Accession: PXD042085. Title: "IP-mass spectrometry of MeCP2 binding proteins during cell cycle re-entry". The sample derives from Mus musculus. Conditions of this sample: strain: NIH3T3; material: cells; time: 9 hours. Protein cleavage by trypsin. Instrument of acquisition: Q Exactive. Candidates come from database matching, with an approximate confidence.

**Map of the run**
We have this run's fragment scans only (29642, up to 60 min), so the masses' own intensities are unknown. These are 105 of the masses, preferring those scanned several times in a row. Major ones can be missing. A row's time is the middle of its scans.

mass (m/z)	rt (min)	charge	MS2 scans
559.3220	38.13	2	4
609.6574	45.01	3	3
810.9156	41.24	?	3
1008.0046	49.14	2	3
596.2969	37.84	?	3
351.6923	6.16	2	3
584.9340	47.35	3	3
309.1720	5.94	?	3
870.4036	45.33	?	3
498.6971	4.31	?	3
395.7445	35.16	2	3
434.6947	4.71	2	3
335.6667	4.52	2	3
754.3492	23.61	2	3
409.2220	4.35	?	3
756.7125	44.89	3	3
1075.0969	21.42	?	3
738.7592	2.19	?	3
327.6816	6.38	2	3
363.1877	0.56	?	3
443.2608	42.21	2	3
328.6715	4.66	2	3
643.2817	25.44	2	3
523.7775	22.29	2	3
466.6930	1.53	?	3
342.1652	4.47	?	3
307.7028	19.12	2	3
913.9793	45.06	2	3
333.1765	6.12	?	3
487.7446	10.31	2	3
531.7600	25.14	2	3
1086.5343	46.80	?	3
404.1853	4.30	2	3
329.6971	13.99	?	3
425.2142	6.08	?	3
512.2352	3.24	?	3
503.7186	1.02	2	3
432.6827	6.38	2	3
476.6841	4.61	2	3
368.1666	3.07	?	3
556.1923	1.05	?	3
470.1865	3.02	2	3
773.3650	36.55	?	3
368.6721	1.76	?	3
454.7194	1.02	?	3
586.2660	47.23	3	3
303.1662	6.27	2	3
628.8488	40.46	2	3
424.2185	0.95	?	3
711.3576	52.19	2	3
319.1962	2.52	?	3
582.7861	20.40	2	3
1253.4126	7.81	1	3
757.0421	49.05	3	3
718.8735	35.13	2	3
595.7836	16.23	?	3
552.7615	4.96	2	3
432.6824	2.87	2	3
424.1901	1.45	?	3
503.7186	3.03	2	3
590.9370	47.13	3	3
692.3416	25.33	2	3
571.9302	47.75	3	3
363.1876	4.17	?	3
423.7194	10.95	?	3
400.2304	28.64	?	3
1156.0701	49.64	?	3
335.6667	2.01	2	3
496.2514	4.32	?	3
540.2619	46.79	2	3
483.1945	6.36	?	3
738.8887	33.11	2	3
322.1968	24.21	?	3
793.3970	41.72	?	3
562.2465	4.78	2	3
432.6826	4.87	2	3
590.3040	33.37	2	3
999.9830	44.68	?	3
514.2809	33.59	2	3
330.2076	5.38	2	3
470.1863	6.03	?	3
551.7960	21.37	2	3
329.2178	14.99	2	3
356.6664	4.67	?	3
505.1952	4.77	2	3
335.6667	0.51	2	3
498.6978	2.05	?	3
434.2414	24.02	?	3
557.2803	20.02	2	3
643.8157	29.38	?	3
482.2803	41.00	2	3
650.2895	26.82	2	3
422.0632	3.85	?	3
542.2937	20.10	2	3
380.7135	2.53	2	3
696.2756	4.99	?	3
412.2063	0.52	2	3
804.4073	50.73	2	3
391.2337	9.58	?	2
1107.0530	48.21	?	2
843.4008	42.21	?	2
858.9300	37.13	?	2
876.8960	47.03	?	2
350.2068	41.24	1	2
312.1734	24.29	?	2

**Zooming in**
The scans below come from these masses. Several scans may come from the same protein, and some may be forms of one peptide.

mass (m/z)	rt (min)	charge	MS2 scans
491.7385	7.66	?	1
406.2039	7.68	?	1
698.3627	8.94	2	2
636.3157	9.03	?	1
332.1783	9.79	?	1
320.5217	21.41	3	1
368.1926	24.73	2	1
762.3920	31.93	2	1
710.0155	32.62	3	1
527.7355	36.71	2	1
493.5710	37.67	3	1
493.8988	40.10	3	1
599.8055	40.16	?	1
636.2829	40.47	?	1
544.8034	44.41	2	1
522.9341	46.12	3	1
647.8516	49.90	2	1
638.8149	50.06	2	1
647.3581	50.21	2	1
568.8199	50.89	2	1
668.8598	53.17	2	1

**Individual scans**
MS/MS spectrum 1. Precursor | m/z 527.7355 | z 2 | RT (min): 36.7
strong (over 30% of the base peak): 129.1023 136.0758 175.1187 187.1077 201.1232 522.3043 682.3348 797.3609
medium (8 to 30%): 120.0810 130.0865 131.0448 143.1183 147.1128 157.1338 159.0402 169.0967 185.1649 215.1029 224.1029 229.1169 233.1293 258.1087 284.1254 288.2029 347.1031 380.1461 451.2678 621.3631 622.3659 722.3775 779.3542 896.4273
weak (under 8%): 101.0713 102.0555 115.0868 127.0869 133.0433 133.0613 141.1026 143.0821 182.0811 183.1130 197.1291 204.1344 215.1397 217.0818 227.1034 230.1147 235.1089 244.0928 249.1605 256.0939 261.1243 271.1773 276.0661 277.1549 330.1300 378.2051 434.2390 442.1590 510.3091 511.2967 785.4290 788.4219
Putative peptide: (+43.01)-DVDC(+57.02)AYLR (good)
Marked peaks:
- 797.3609: y6
- 682.3348: y5
- 187.1077: internal VD-CO
- 175.1187: y1
- 136.0758: Imm-Y
- 522.3043: y4
- 451.2678: y3
- 215.1029: internal VD
- 159.0402: b1
- 131.0448: a1
- 288.2029: y2
- 258.1087: b2
- 896.4273: y7
- 347.1031: internal DC(+57.02)A
- 779.3542: y6-H2O
- 133.0433: Imm-C(cam)
- 271.1773: y2-NH3
- 277.1549: internal YL
- 230.1147: a2
- 276.0661: internal DC(+57.02)
- 249.1605: internal YL-CO
- 434.2390: y3-NH3
- 235.1089: internal AY

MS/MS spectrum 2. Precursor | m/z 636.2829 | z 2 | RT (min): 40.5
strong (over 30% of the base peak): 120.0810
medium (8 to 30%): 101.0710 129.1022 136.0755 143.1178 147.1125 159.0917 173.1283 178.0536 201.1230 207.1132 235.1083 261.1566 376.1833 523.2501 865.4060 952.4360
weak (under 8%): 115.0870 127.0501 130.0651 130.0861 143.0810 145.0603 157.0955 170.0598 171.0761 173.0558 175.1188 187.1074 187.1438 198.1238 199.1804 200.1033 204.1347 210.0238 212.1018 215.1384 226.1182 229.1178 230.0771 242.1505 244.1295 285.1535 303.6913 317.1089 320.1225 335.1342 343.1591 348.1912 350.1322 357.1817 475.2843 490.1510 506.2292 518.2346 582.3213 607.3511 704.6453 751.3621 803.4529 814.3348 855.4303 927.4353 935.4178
Putative peptide: GDFSNDIFDNK (firm)
Marked peaks:
- 120.0810: Imm-F
- 261.1566: y2
- 129.1022: y1-H2O
- 523.2501: y4
- 376.1833: y3
- 952.4360: y8
- 235.1083: internal FS
- 201.1230: internal DI-CO
- 865.4060: y7
- 207.1132: internal FS-CO
- 147.1125: y1
- 317.1089: internal SND
- 173.0558: b2
- 130.0861: y1-NH3
- 244.1295: y2-NH3
- 145.0603: a2
- 506.2292: y4-NH3
- 229.1178: internal DI
- 751.3621: y6
- 935.4178: y8-NH3
- 230.0771: internal ND
- 320.1225: b3
- 343.1591: internal NDI
- 350.1322: internal DFS

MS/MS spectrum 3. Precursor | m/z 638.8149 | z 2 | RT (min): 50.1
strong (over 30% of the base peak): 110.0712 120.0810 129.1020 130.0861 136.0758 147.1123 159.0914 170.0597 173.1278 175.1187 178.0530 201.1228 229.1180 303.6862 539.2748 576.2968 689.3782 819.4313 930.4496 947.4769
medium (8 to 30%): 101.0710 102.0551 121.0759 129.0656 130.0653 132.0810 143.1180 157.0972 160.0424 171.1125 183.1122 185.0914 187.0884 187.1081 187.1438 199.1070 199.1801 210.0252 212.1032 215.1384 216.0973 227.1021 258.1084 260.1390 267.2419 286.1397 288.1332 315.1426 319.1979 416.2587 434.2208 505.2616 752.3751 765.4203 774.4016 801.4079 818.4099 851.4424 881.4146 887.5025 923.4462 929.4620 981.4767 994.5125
Putative peptide: none found

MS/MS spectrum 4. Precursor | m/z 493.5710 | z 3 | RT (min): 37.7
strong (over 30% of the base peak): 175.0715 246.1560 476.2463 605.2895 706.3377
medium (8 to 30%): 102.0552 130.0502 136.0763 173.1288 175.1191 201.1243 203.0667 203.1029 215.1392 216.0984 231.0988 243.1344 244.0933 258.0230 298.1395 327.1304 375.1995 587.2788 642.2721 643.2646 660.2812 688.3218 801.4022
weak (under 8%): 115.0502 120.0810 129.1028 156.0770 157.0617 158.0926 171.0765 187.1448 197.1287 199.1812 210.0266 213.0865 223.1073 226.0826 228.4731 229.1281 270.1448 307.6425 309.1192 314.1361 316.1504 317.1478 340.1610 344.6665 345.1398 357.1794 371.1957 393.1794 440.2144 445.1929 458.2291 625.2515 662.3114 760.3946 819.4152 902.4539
Putative peptide: DSLENTLTETEAR (firm)
Marked peaks:
- 706.3377: y6
- 476.2463: y4
- 246.1560: y2
- 605.2895: y5
- 175.0715: a2
- 175.1191: y1
- 216.0984: internal NT
- 203.0667: b2
- 102.0552: Imm-E
- 688.3218: y6-H2O
- 298.1395: b3-H2O
- 660.2812: b6
- 215.1392: internal TL
- 231.0988: internal TE
- 327.1304: internal ENT-H2O
- 587.2788: y5-H2O
- 642.2721: b6-H2O
- 203.1029: internal TE-CO
- 375.1995: y3
- 243.1344: internal LE
- 173.1288: internal SL-CO
- 201.1243: internal SL
- 244.0933: internal EN
- 187.1448: internal TL-CO
- 819.4152: y7
- 357.1794: internal LEN
- 902.4539: y8-H2O
- 158.0926: y1-NH3
- 197.1287: internal TL-H2O
- 229.1281: y2-NH3
- 344.6665: y6-H2O^2
- 445.1929: b4
- 213.0865: internal TE-H2O
- 345.1398: internal ENT
- 316.1504: b3
- 226.0826: internal EN-H2O

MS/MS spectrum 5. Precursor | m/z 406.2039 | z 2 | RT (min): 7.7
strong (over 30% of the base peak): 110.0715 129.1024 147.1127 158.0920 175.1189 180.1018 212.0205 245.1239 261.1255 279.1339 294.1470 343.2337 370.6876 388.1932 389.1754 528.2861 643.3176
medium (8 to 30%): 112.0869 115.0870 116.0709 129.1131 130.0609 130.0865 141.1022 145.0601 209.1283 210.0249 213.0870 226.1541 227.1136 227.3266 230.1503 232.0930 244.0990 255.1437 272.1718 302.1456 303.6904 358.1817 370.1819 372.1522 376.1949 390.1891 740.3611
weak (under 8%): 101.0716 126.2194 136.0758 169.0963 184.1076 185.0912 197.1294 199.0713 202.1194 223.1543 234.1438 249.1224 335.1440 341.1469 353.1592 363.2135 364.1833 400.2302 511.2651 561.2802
Putative peptide: APDQQPR (good)
Marked peaks:
- 175.1189: y1
- 643.3176: y5
- 370.6876: y6^2
- 528.2861: y4
- 158.0920: y1-NH3
- 272.1718: y2
- 141.1022: a2
- 112.0869: Imm-R-NH3
- 372.1522: internal DQQ
- 740.3611: y6
- 255.1437: y2-NH3
- 129.1131: Imm-R
- 341.1469: internal PDQ
- 511.2651: y4-NH3
- 101.0716: Imm-Q
- 400.2302: y3
- 169.0963: b2

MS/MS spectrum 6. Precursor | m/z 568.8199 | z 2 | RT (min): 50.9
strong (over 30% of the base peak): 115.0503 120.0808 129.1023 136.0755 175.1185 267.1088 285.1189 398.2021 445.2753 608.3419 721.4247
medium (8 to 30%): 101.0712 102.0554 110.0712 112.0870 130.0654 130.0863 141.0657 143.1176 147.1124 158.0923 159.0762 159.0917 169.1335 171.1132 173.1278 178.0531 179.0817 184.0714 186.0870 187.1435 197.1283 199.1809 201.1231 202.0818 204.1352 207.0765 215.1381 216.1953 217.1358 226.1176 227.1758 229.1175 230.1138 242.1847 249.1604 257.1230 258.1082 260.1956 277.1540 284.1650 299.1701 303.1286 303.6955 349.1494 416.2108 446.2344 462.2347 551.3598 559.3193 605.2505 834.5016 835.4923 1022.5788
Putative peptide: (+43.01)-ASTLLYGQLK (good)
Marked peaks:
- 285.1189: b3-H2O
- 721.4247: y6
- 608.3419: y5
- 136.0755: Imm-Y
- 445.2753: y4
- 115.0503: b1
- 398.2021: b4-H2O
- 129.1023: y1-H2O
- 186.0870: internal GQ
- 260.1956: y2
- 147.1124: y1
- 215.1381: internal TL
- 349.1494: internal YGQ
- 187.1435: internal TL-CO
- 834.5016: y7
- 416.2108: b4
- 303.1286: b3
- 101.0712: Imm-Q
- 462.2347: internal LYGQ
- 197.1283: internal TL-H2O
- 184.0714: b2-H2O
- 130.0863: y1-NH3
- 299.1701: internal GQL
- 277.1540: internal LY
- 249.1604: internal LY-CO
- 199.1809: internal LL-CO
- 202.0818: b2
- 158.0923: internal GQ-CO
- 1022.5788: y9
- 227.1758: internal LL
- 242.1847: y2-H2O

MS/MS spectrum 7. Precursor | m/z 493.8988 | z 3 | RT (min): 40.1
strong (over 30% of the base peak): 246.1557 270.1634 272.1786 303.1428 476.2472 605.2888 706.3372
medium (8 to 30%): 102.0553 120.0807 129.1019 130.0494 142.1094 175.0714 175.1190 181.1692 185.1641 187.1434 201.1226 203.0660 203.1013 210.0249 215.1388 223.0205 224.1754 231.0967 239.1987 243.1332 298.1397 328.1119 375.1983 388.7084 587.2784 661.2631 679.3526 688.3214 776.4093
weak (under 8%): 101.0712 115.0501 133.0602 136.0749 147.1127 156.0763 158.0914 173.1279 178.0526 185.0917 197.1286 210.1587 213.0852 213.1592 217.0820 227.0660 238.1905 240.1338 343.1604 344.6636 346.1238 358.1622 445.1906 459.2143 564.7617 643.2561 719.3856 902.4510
Against scan 4, the neutral mass is about 0.98 Da heavier. The peaks in common include scan 4's b2, b4, y1, y2, y3, y4, y5 and y6. Shifted by that mass: that scan's b6 to 661.2631.
Putative peptide: DSLEN(+0.98)TLTETEAR (good)
Marked peaks:
- 706.3372: y6
- 476.2472: y4
- 246.1557: y2
- 605.2888: y5
- 175.1190: y1
- 175.0714: a2
- 298.1397: b3-H2O
- 203.0660: b2
- 203.1013: internal TE-CO
- 102.0553: Imm-E
- 215.1388: internal TL
- 375.1983: y3
- 587.2784: y5-H2O
- 187.1434: internal TL-CO
- 231.0967: internal TE
- 688.3214: y6-H2O
- 328.1119: internal EN(+0.98)T-H2O
- 661.2631: b6
- 201.1226: internal SL
- 243.1332: internal LE
- 173.1279: internal SL-CO
- 643.2561: b6-H2O
- 344.6636: y6-H2O^2
- 346.1238: internal EN(+0.98)T
- 358.1622: internal LEN(+0.98)
- 445.1906: b4
- 217.0820: internal N(+0.98)T
- 213.0852: internal TE-H2O
- 158.0914: y1-NH3
- 459.2143: y4-NH3
- 197.1286: internal TL-H2O
- 902.4510: y8-H2O

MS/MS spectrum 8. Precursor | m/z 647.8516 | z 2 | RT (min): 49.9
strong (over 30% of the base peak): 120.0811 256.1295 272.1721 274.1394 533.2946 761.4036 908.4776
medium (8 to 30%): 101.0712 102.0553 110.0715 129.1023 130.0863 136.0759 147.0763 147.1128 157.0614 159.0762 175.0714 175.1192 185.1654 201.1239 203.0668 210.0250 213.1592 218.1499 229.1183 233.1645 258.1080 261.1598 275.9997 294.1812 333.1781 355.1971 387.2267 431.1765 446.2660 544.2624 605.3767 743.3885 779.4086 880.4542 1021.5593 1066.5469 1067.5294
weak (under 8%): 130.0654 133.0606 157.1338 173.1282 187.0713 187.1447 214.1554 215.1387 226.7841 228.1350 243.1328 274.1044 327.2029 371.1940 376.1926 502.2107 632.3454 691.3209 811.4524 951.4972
Putative peptide: SSVLFLN(+0.98)SLDAK (good)
Marked peaks:
- 256.1295: b3-H2O
- 908.4776: y8
- 274.1394: b3
- 761.4036: y7
- 120.0811: Imm-F
- 533.2946: y5
- 1021.5593: y9
- 129.1023: y1-H2O
- 218.1499: y2
- 175.0714: b2
- 147.1128: y1
- 201.1239: y2-NH3
- 333.1781: y3
- 229.1183: internal LN(+0.98)
- 261.1598: internal LF
- 233.1645: internal LF-CO
- 387.2267: b4
- 185.1654: internal VL-CO
- 130.0863: y1-NH3
- 446.2660: y4
- 157.0614: b2-H2O
- 203.0668: internal N(+0.98)S
- 213.1592: internal VL
- 159.0762: internal DA-CO
- 431.1765: internal N(+0.98)SLD
- 147.0763: a2
- 743.3885: y7-H2O
- 187.0713: internal DA

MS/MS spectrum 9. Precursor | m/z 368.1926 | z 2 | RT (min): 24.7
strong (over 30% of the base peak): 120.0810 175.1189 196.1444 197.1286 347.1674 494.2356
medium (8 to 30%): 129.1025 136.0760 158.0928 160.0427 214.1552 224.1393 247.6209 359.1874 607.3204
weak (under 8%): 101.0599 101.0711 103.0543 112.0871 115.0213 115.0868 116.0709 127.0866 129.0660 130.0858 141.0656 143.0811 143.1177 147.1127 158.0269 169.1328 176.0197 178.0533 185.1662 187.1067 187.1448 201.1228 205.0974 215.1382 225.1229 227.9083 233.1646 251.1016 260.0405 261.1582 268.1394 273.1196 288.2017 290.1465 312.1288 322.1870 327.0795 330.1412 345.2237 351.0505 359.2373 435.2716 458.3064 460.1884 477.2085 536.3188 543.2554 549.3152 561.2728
Putative peptide: not identified

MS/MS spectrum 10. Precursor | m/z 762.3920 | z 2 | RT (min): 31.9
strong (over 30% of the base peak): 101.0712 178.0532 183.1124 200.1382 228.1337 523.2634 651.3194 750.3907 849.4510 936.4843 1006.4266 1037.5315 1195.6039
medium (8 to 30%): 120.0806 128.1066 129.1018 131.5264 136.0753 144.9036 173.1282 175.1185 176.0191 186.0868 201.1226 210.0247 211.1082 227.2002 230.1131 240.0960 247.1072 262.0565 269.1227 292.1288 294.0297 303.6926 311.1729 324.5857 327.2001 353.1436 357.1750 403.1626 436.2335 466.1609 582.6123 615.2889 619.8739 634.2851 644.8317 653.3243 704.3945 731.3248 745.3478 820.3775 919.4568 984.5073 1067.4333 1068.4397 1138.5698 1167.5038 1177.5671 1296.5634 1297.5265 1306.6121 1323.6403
Putative peptide: VTQGTTSVVQSFNR (firm)
Marked peaks:
- 1195.6039: y11
- 750.3907: y6
- 936.4843: y8
- 1037.5315: y9
- 651.3194: y5
- 523.2634: y4
- 101.0712: Imm-Q
- 200.1382: internal VQ-CO
- 228.1337: internal VQ
- 183.1124: b2-H2O
- 849.4510: y7
- 1138.5698: y10
- 653.3243: y12-H2O^2
- 230.1131: internal TQ
- 201.1226: b2
- 175.1185: y1
- 173.1282: a2
- 1323.6403: y12
- 311.1729: b3-H2O
- 436.2335: y3
- 984.5073: b10-NH3
- 634.2851: y5-NH3
- 120.0806: Imm-F
- 919.4568: y8-NH3
- 186.0868: internal QG
- 327.2001: internal VVQ

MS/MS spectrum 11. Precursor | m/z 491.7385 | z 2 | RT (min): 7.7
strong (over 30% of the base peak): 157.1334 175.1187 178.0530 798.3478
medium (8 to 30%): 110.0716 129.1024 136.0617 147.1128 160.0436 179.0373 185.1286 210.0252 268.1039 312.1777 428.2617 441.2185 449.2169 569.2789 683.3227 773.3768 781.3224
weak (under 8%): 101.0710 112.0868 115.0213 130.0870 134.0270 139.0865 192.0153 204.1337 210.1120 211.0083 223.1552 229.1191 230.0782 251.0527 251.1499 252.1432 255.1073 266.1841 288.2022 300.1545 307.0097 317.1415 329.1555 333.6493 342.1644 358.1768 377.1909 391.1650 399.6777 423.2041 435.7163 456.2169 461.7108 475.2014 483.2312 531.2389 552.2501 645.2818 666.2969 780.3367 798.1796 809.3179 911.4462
Putative peptide: AIDNQEHR (firm)
Marked peaks:
- 157.1334: a2
- 798.3478: y6
- 175.1187: y1
- 683.3227: y5
- 312.1777: y2
- 185.1286: b2
- 110.0716: Imm-H
- 781.3224: y6-NH3
- 441.2185: y3
- 569.2789: y4
- 399.6777: y6^2
- 342.1644: y5^2
- 780.3367: y6-H2O
- 666.2969: y5-NH3
- 230.0782: internal DN
- 300.1545: b3
- 391.1650: y6-NH3^2
- 552.2501: y4-NH3
- 456.2169: y7^2
- 229.1191: internal ID
- 112.0868: Imm-R-NH3
- 333.6493: y5-NH3^2
- 101.0710: Imm-Q

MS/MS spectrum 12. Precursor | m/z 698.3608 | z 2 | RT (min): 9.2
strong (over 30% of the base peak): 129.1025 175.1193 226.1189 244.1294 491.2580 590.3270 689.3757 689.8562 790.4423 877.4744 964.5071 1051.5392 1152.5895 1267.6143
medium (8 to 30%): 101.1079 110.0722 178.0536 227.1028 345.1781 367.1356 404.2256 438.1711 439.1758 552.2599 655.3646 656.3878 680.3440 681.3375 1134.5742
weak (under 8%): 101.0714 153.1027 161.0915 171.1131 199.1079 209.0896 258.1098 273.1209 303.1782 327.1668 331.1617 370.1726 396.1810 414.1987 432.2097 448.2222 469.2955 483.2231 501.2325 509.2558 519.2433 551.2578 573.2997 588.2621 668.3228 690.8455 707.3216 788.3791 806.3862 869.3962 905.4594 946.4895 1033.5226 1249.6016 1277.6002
Putative peptide: KDTSSSTVVSTQR (firm)
Marked peaks:
- 1267.6143: y12
- 1152.5895: y11
- 877.4744: y8
- 1051.5392: y10
- 964.5071: y9
- 590.3270: y5
- 491.2580: y4
- 244.1294: b2
- 790.4423: y7
- 226.1189: b2-H2O
- 175.1193: y1
- 345.1781: b3
- 227.1028: b2-NH3
- 101.1079: a1
- 1134.5742: y11-H2O
- 404.2256: y3
- 806.3862: b8
- 905.4594: b9
- 1249.6016: y12-H2O
- 101.0714: Imm-Q
- 327.1668: b3-H2O
- 303.1782: y2
- 519.2433: b5
- 501.2325: b5-H2O
- 432.2097: b4
- 414.1987: b4-H2O
- 788.3791: b8-H2O
- 1033.5226: y10-H2O
- 946.4895: y9-H2O
- 707.3216: b7
- 573.2997: y5-NH3
- 588.2621: b6-H2O

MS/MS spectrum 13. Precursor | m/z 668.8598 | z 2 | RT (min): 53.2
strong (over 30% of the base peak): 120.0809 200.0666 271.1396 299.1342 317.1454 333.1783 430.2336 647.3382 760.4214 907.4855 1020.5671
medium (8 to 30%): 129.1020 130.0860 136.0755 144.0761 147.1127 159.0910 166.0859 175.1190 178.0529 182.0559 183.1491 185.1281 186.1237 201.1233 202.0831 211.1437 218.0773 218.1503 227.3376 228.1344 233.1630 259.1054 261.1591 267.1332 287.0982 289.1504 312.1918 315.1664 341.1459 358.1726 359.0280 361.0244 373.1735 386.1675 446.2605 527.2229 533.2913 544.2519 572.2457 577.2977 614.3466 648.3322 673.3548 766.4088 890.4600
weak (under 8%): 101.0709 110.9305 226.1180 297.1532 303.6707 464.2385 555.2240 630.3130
Relative to scan 8, this peptide measures about 42.02 Da heavier. The peaks in common include that scan's y1, y2, y3, y4 and y5.
Putative peptide: (+43.01)-SSVLFLNSLDAK (good)
Marked peaks:
- 317.1454: b3
- 299.1342: b3-H2O
- 907.4855: y8
- 120.0809: Imm-F
- 760.4214: y7
- 200.0666: b2-H2O
- 647.3382: y6
- 1020.5671: y9
- 430.2336: b4
- 333.1783: y3
- 218.1503: y2
- 533.2913: y5
- 289.1504: a3
- 147.1127: y1
- 218.0773: b2
- 129.1020: y1-H2O
- 261.1591: internal LF
- 201.1233: y2-NH3
- 130.0860: y1-NH3
- 315.1664: y3-H2O
- 228.1344: internal LN
- 446.2605: y4
- 890.4600: y8-NH3
- 577.2977: b5
- 202.0831: internal NS
- 233.1630: internal LF-CO
- 630.3130: y6-NH3

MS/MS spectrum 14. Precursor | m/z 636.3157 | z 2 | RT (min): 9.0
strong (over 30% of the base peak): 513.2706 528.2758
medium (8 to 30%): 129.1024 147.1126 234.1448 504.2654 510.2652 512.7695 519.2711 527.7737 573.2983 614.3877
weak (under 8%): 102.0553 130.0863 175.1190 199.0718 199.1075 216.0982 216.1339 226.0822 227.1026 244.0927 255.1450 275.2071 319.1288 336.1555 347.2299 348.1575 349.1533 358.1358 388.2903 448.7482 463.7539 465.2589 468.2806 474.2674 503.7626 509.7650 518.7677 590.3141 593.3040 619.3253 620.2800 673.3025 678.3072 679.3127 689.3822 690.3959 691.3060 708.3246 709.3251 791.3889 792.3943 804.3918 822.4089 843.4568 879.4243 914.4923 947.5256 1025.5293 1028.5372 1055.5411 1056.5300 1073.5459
Putative peptide: NENANDPELKK (good)
Marked peaks:
- 129.1024: y1-H2O
- 147.1126: y1
- 614.3877: y5
- 244.0927: b2
- 130.0863: y1-NH3
- 216.0982: a2
- 1028.5372: y9
- 448.7482: y8-H2O^2
- 843.4568: y7
- 226.0822: b2-H2O
- 914.4923: y8
- 102.0553: Imm-E
- 275.2071: y2
- 388.2903: y3
- 358.1358: b3

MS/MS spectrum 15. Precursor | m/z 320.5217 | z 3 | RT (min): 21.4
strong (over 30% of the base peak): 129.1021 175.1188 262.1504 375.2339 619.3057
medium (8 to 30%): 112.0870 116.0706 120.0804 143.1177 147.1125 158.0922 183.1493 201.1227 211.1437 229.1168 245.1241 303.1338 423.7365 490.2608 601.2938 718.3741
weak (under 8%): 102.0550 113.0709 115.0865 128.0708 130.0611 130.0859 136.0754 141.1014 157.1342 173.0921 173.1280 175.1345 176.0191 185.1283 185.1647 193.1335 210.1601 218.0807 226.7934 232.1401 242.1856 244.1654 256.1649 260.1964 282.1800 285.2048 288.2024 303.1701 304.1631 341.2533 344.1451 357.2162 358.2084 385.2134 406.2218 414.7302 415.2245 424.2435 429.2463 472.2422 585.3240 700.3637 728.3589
Putative peptide: IKVEDLSR (firm)
Marked peaks:
- 262.1504: y2
- 175.1188: y1
- 619.3057: y5
- 375.2339: y3
- 718.3741: y6
- 490.2608: y4
- 201.1227: internal LS
- 229.1168: internal VE
- 245.1241: y2-NH3
- 158.0922: y1-NH3
- 423.7365: y7^2
- 601.2938: y5-H2O
- 112.0870: Imm-R-NH3
- 415.2245: y7-NH3^2
- 358.2084: y3-NH3
- 472.2422: internal KVED
- 242.1856: b2
- 700.3637: y6-H2O
- 102.0550: Imm-E
- 585.3240: b5
- 344.1451: internal VED
- 414.7302: y7-H2O^2
- 173.1280: internal LS-CO
- 341.2533: b3

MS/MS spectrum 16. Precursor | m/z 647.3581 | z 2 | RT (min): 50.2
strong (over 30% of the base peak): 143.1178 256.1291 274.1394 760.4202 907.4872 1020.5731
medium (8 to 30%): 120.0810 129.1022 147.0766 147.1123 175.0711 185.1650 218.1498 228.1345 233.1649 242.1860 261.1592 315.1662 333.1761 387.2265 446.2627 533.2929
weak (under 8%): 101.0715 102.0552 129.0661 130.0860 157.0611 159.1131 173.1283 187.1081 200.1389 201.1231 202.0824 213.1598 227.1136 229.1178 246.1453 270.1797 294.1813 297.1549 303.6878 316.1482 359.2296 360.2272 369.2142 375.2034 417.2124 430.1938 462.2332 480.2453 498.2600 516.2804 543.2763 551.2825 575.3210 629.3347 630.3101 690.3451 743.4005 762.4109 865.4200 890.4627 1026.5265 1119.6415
Against scan 8, this peptide measures about 0.99 Da lighter. Recurring here: scan 8's b2, b3, b4, y1, y2, y3, y4 and y5. Moved by the same mass: scan 8's y7 to 760.4202, y8 to 907.4872, y9 to 1020.5731.
Putative peptide: SSVLFLNSLDAK (firm)
Marked peaks:
- 256.1291: b3-H2O
- 907.4872: y8
- 760.4202: y7
- 274.1394: b3
- 1020.5731: y9
- 218.1498: y2
- 333.1761: y3
- 175.0711: b2
- 120.0810: Imm-F
- 533.2929: y5
- 185.1650: internal VL-CO
- 261.1592: internal LF
- 233.1649: internal LF-CO
- 387.2265: b4
- 147.0766: a2
- 147.1123: y1
- 228.1345: internal LN
- 446.2627: y4
- 315.1662: y3-H2O
- 129.1022: y1-H2O
- 430.1938: internal NSLD
- 213.1598: internal VL
- 157.0611: b2-H2O
- 630.3101: y6-NH3
- 462.2332: internal FLNS
- 202.0824: internal NS
- 187.1081: internal SV
- 890.4627: y8-NH3
- 201.1231: y2-NH3
- 159.1131: internal SV-CO
- 359.2296: a4
- 375.2034: internal FLN
- 516.2804: b5-H2O
- 369.2142: b4-H2O
- 130.0860: y1-NH3
- 1119.6415: y10
- 316.1482: y3-NH3
- 200.1389: y2-H2O
- 229.1178: internal LD
- 360.2272: internal VLF
- 246.1453: a3

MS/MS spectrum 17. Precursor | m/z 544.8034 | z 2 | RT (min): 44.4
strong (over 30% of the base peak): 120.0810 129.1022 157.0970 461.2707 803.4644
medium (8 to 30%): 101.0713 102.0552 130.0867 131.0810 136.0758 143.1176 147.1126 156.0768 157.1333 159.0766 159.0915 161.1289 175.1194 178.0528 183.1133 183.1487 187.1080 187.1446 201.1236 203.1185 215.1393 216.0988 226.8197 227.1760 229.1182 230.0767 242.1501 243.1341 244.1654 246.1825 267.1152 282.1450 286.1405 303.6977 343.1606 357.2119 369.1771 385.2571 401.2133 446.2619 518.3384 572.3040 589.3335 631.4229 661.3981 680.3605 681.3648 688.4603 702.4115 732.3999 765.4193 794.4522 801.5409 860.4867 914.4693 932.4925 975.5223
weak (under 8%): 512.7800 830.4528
Putative peptide: (+43.01)-LETLQSQVK (good)
Marked peaks:
- 129.1022: a1
- 157.0970: b1
- 803.4644: y7
- 461.2707: y4
- 589.3335: y5
- 147.1126: y1
- 932.4925: y8
- 369.1771: b3-H2O
- 572.3040: y5-NH3
- 130.0867: y1-NH3
- 702.4115: y6
- 286.1405: b2
- 102.0552: Imm-E
- 101.0713: Imm-Q
- 246.1825: y2
- 357.2119: y3-NH3

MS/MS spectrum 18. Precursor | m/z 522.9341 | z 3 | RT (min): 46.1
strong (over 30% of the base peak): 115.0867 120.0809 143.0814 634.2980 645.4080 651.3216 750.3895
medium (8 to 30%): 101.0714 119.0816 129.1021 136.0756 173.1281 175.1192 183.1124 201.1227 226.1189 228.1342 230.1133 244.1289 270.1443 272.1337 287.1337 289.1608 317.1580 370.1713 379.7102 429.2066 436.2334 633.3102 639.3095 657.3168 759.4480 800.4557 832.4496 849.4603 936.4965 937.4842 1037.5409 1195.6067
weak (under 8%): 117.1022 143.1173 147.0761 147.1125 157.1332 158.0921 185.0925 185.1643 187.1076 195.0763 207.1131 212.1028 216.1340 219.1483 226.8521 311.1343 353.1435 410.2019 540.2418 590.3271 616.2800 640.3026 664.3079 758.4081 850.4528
Compared with scan 10, this peptide measures about 43.01 Da heavier. Shared peaks include that scan's y1, y3, y5, y6, y7, y8, y9 and y11. Shifted by that mass: that scan's b2 to 244.1289.
Putative peptide: (+43.01)-VTQGTTSVVQSFNR (good)
Marked peaks:
- 651.3216: y5
- 115.0867: a1
- 750.3895: y6
- 143.0814: b1
- 634.2980: y5-NH3
- 120.0809: Imm-F
- 175.1192: y1
- 230.1133: internal TQ
- 436.2334: y3
- 1195.6067: y11
- 936.4965: y8
- 101.0714: Imm-Q
- 633.3102: y5-H2O
- 317.1580: y5-H2O^2
- 228.1342: internal VQ
- 849.4603: y7
- 289.1608: y2
- 287.1337: internal TQG
- 1037.5409: y9
- 272.1337: y2-NH3
- 429.2066: b4
- 244.1289: b2
- 226.1189: b2-H2O
- 212.1028: internal TQ-H2O
- 187.1076: internal SV
- 216.1340: a2
- 158.0921: y1-NH3

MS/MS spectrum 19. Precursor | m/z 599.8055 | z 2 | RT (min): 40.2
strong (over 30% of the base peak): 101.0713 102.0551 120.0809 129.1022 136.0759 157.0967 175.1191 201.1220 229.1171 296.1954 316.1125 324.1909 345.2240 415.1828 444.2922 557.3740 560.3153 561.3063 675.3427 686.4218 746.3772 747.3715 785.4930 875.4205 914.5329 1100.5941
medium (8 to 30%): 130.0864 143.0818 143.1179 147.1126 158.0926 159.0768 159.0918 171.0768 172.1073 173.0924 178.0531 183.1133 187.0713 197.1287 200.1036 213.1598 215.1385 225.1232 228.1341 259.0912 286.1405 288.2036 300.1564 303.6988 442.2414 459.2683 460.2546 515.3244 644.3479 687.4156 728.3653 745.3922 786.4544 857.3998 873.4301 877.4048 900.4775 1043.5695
Putative peptide: (-17.03)-QLVEADTNGLR (firm)
Marked peaks:
- 746.3772: y7
- 175.1191: y1
- 345.2240: y3
- 675.3427: y6
- 875.4205: y8
- 324.1909: b3
- 560.3153: y5
- 102.0551: Imm-E
- 296.1954: a3
- 316.1125: internal EAD
- 101.0713: Imm-Q
- 415.1828: internal VEAD
- 459.2683: y4
- 197.1287: a2
- 225.1232: b2
- 728.3653: y7-H2O
- 158.0926: y1-NH3
- 300.1564: internal VEA
- 288.2036: y2
- 442.2414: y4-NH3

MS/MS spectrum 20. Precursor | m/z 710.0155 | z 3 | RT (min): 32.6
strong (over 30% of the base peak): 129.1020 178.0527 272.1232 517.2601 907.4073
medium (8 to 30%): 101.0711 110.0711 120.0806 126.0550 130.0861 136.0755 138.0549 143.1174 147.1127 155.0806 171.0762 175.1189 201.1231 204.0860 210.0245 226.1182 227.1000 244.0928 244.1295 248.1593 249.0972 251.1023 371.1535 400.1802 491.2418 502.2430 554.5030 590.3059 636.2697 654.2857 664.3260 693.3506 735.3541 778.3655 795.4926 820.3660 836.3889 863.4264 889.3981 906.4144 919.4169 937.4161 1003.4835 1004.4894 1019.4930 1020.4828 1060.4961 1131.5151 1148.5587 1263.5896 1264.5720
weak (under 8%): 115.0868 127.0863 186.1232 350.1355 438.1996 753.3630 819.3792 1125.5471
Putative peptide: ESVNSHVTTLGPQNFPASDK (good)
Marked peaks:
- 129.1020: y1-H2O
- 517.2601: y5
- 906.4144: y8
- 101.0711: Imm-Q
- 147.1127: y1
- 778.3655: y7
- 120.0806: Imm-F
- 502.2430: y9^2
- 244.1295: y2-H2O
- 130.0861: y1-NH3
- 735.3541: b7-H2O
- 937.4161: b9-H2O
- 654.2857: b6
- 1004.4894: y9+i
- 110.0711: Imm-H
- 889.3981: y8-NH3
- 1060.4961: y10
- 664.3260: y6
- 1003.4835: y9
- 636.2697: b6-H2O
- 836.3889: b8-H2O
- 371.1535: internal PASD
- 753.3630: b7
- 1125.5471: b11

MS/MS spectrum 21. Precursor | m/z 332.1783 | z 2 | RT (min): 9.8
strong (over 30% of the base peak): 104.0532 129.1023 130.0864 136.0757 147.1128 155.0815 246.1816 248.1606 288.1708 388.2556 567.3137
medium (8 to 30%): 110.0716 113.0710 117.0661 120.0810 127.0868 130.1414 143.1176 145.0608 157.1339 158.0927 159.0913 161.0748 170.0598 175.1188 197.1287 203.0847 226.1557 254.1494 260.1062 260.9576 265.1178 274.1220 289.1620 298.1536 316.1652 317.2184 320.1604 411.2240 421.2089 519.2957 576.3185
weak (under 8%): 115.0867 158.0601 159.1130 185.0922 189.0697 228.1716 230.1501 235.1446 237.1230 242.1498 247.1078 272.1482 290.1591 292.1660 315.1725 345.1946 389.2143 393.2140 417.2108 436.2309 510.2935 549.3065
Putative peptide: SGMAAVK (firm)
Marked peaks:
- 147.1128: y1
- 129.1023: y1-H2O
- 130.0864: y1-NH3
- 104.0532: Imm-M
- 388.2556: y4
- 246.1816: y2
- 117.0661: a2
- 576.3185: y6
- 145.0608: b2
- 274.1220: internal MAA
- 519.2957: y5
- 317.2184: y3
- 260.1062: internal GMA
- 242.1498: internal AAV
- 228.1716: y2-H2O

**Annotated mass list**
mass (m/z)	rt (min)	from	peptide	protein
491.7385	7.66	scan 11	AIDNQEHR	Lsm14a
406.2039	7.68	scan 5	APDQQPR	Mrm3
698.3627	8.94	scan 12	KDTSSSTVVSTQR	Tia1
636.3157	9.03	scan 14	NENANDPELKK	Dnajc10
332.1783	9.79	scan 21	SGMAAVK	Dnajc10
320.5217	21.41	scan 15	IKVEDLSR	Mrm3
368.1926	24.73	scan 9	not assigned	-
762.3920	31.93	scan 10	VTQGTTSVVQSFNR	-
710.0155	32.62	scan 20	ESVNSHVTTLGPQNFPASDK	Dnajc10
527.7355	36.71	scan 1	(+43.01)-DVDC(+57.02)AYLR	-
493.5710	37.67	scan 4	DSLENTLTETEAR	-
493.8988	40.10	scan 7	DSLEN(+0.98)TLTETEAR	-
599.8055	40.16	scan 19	(-17.03)-QLVEADTNGLR	Krt32 (or a close relative)
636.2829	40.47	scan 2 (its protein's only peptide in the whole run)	GDFSNDIFDNK	Eif2ak2 (rests on one peptide)
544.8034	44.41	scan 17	(+43.01)-LETLQSQVK	Dnajc10
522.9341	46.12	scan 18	(+43.01)-VTQGTTSVVQSFNR	-
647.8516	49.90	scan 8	SSVLFLN(+0.98)SLDAK	Dnajc10
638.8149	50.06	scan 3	not assigned	-
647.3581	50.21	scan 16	SSVLFLNSLDAK	Dnajc10
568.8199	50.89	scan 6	(+43.01)-ASTLLYGQLK	Dnajc10
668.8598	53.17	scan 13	(+43.01)-SSVLFLNSLDAK	Dnajc10

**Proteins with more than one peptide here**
- Scans 5 and 15: 2 peptides of rRNA methyltransferase 3, mitochondrial (Mrm3, Q5ND52). These scans cover residues 53-59 and 406-413 of its 418 residues.
- Scans 6, 8, 13, 14, 16, 17, 20 and 21: 6 peptides of DnaJ homolog subfamily C member 10 (Dnajc10, Q9DC23). These scans cover residues 209-215, 326-337, 376-386, 449-468, 493-502 and 779-787 of its 793 residues.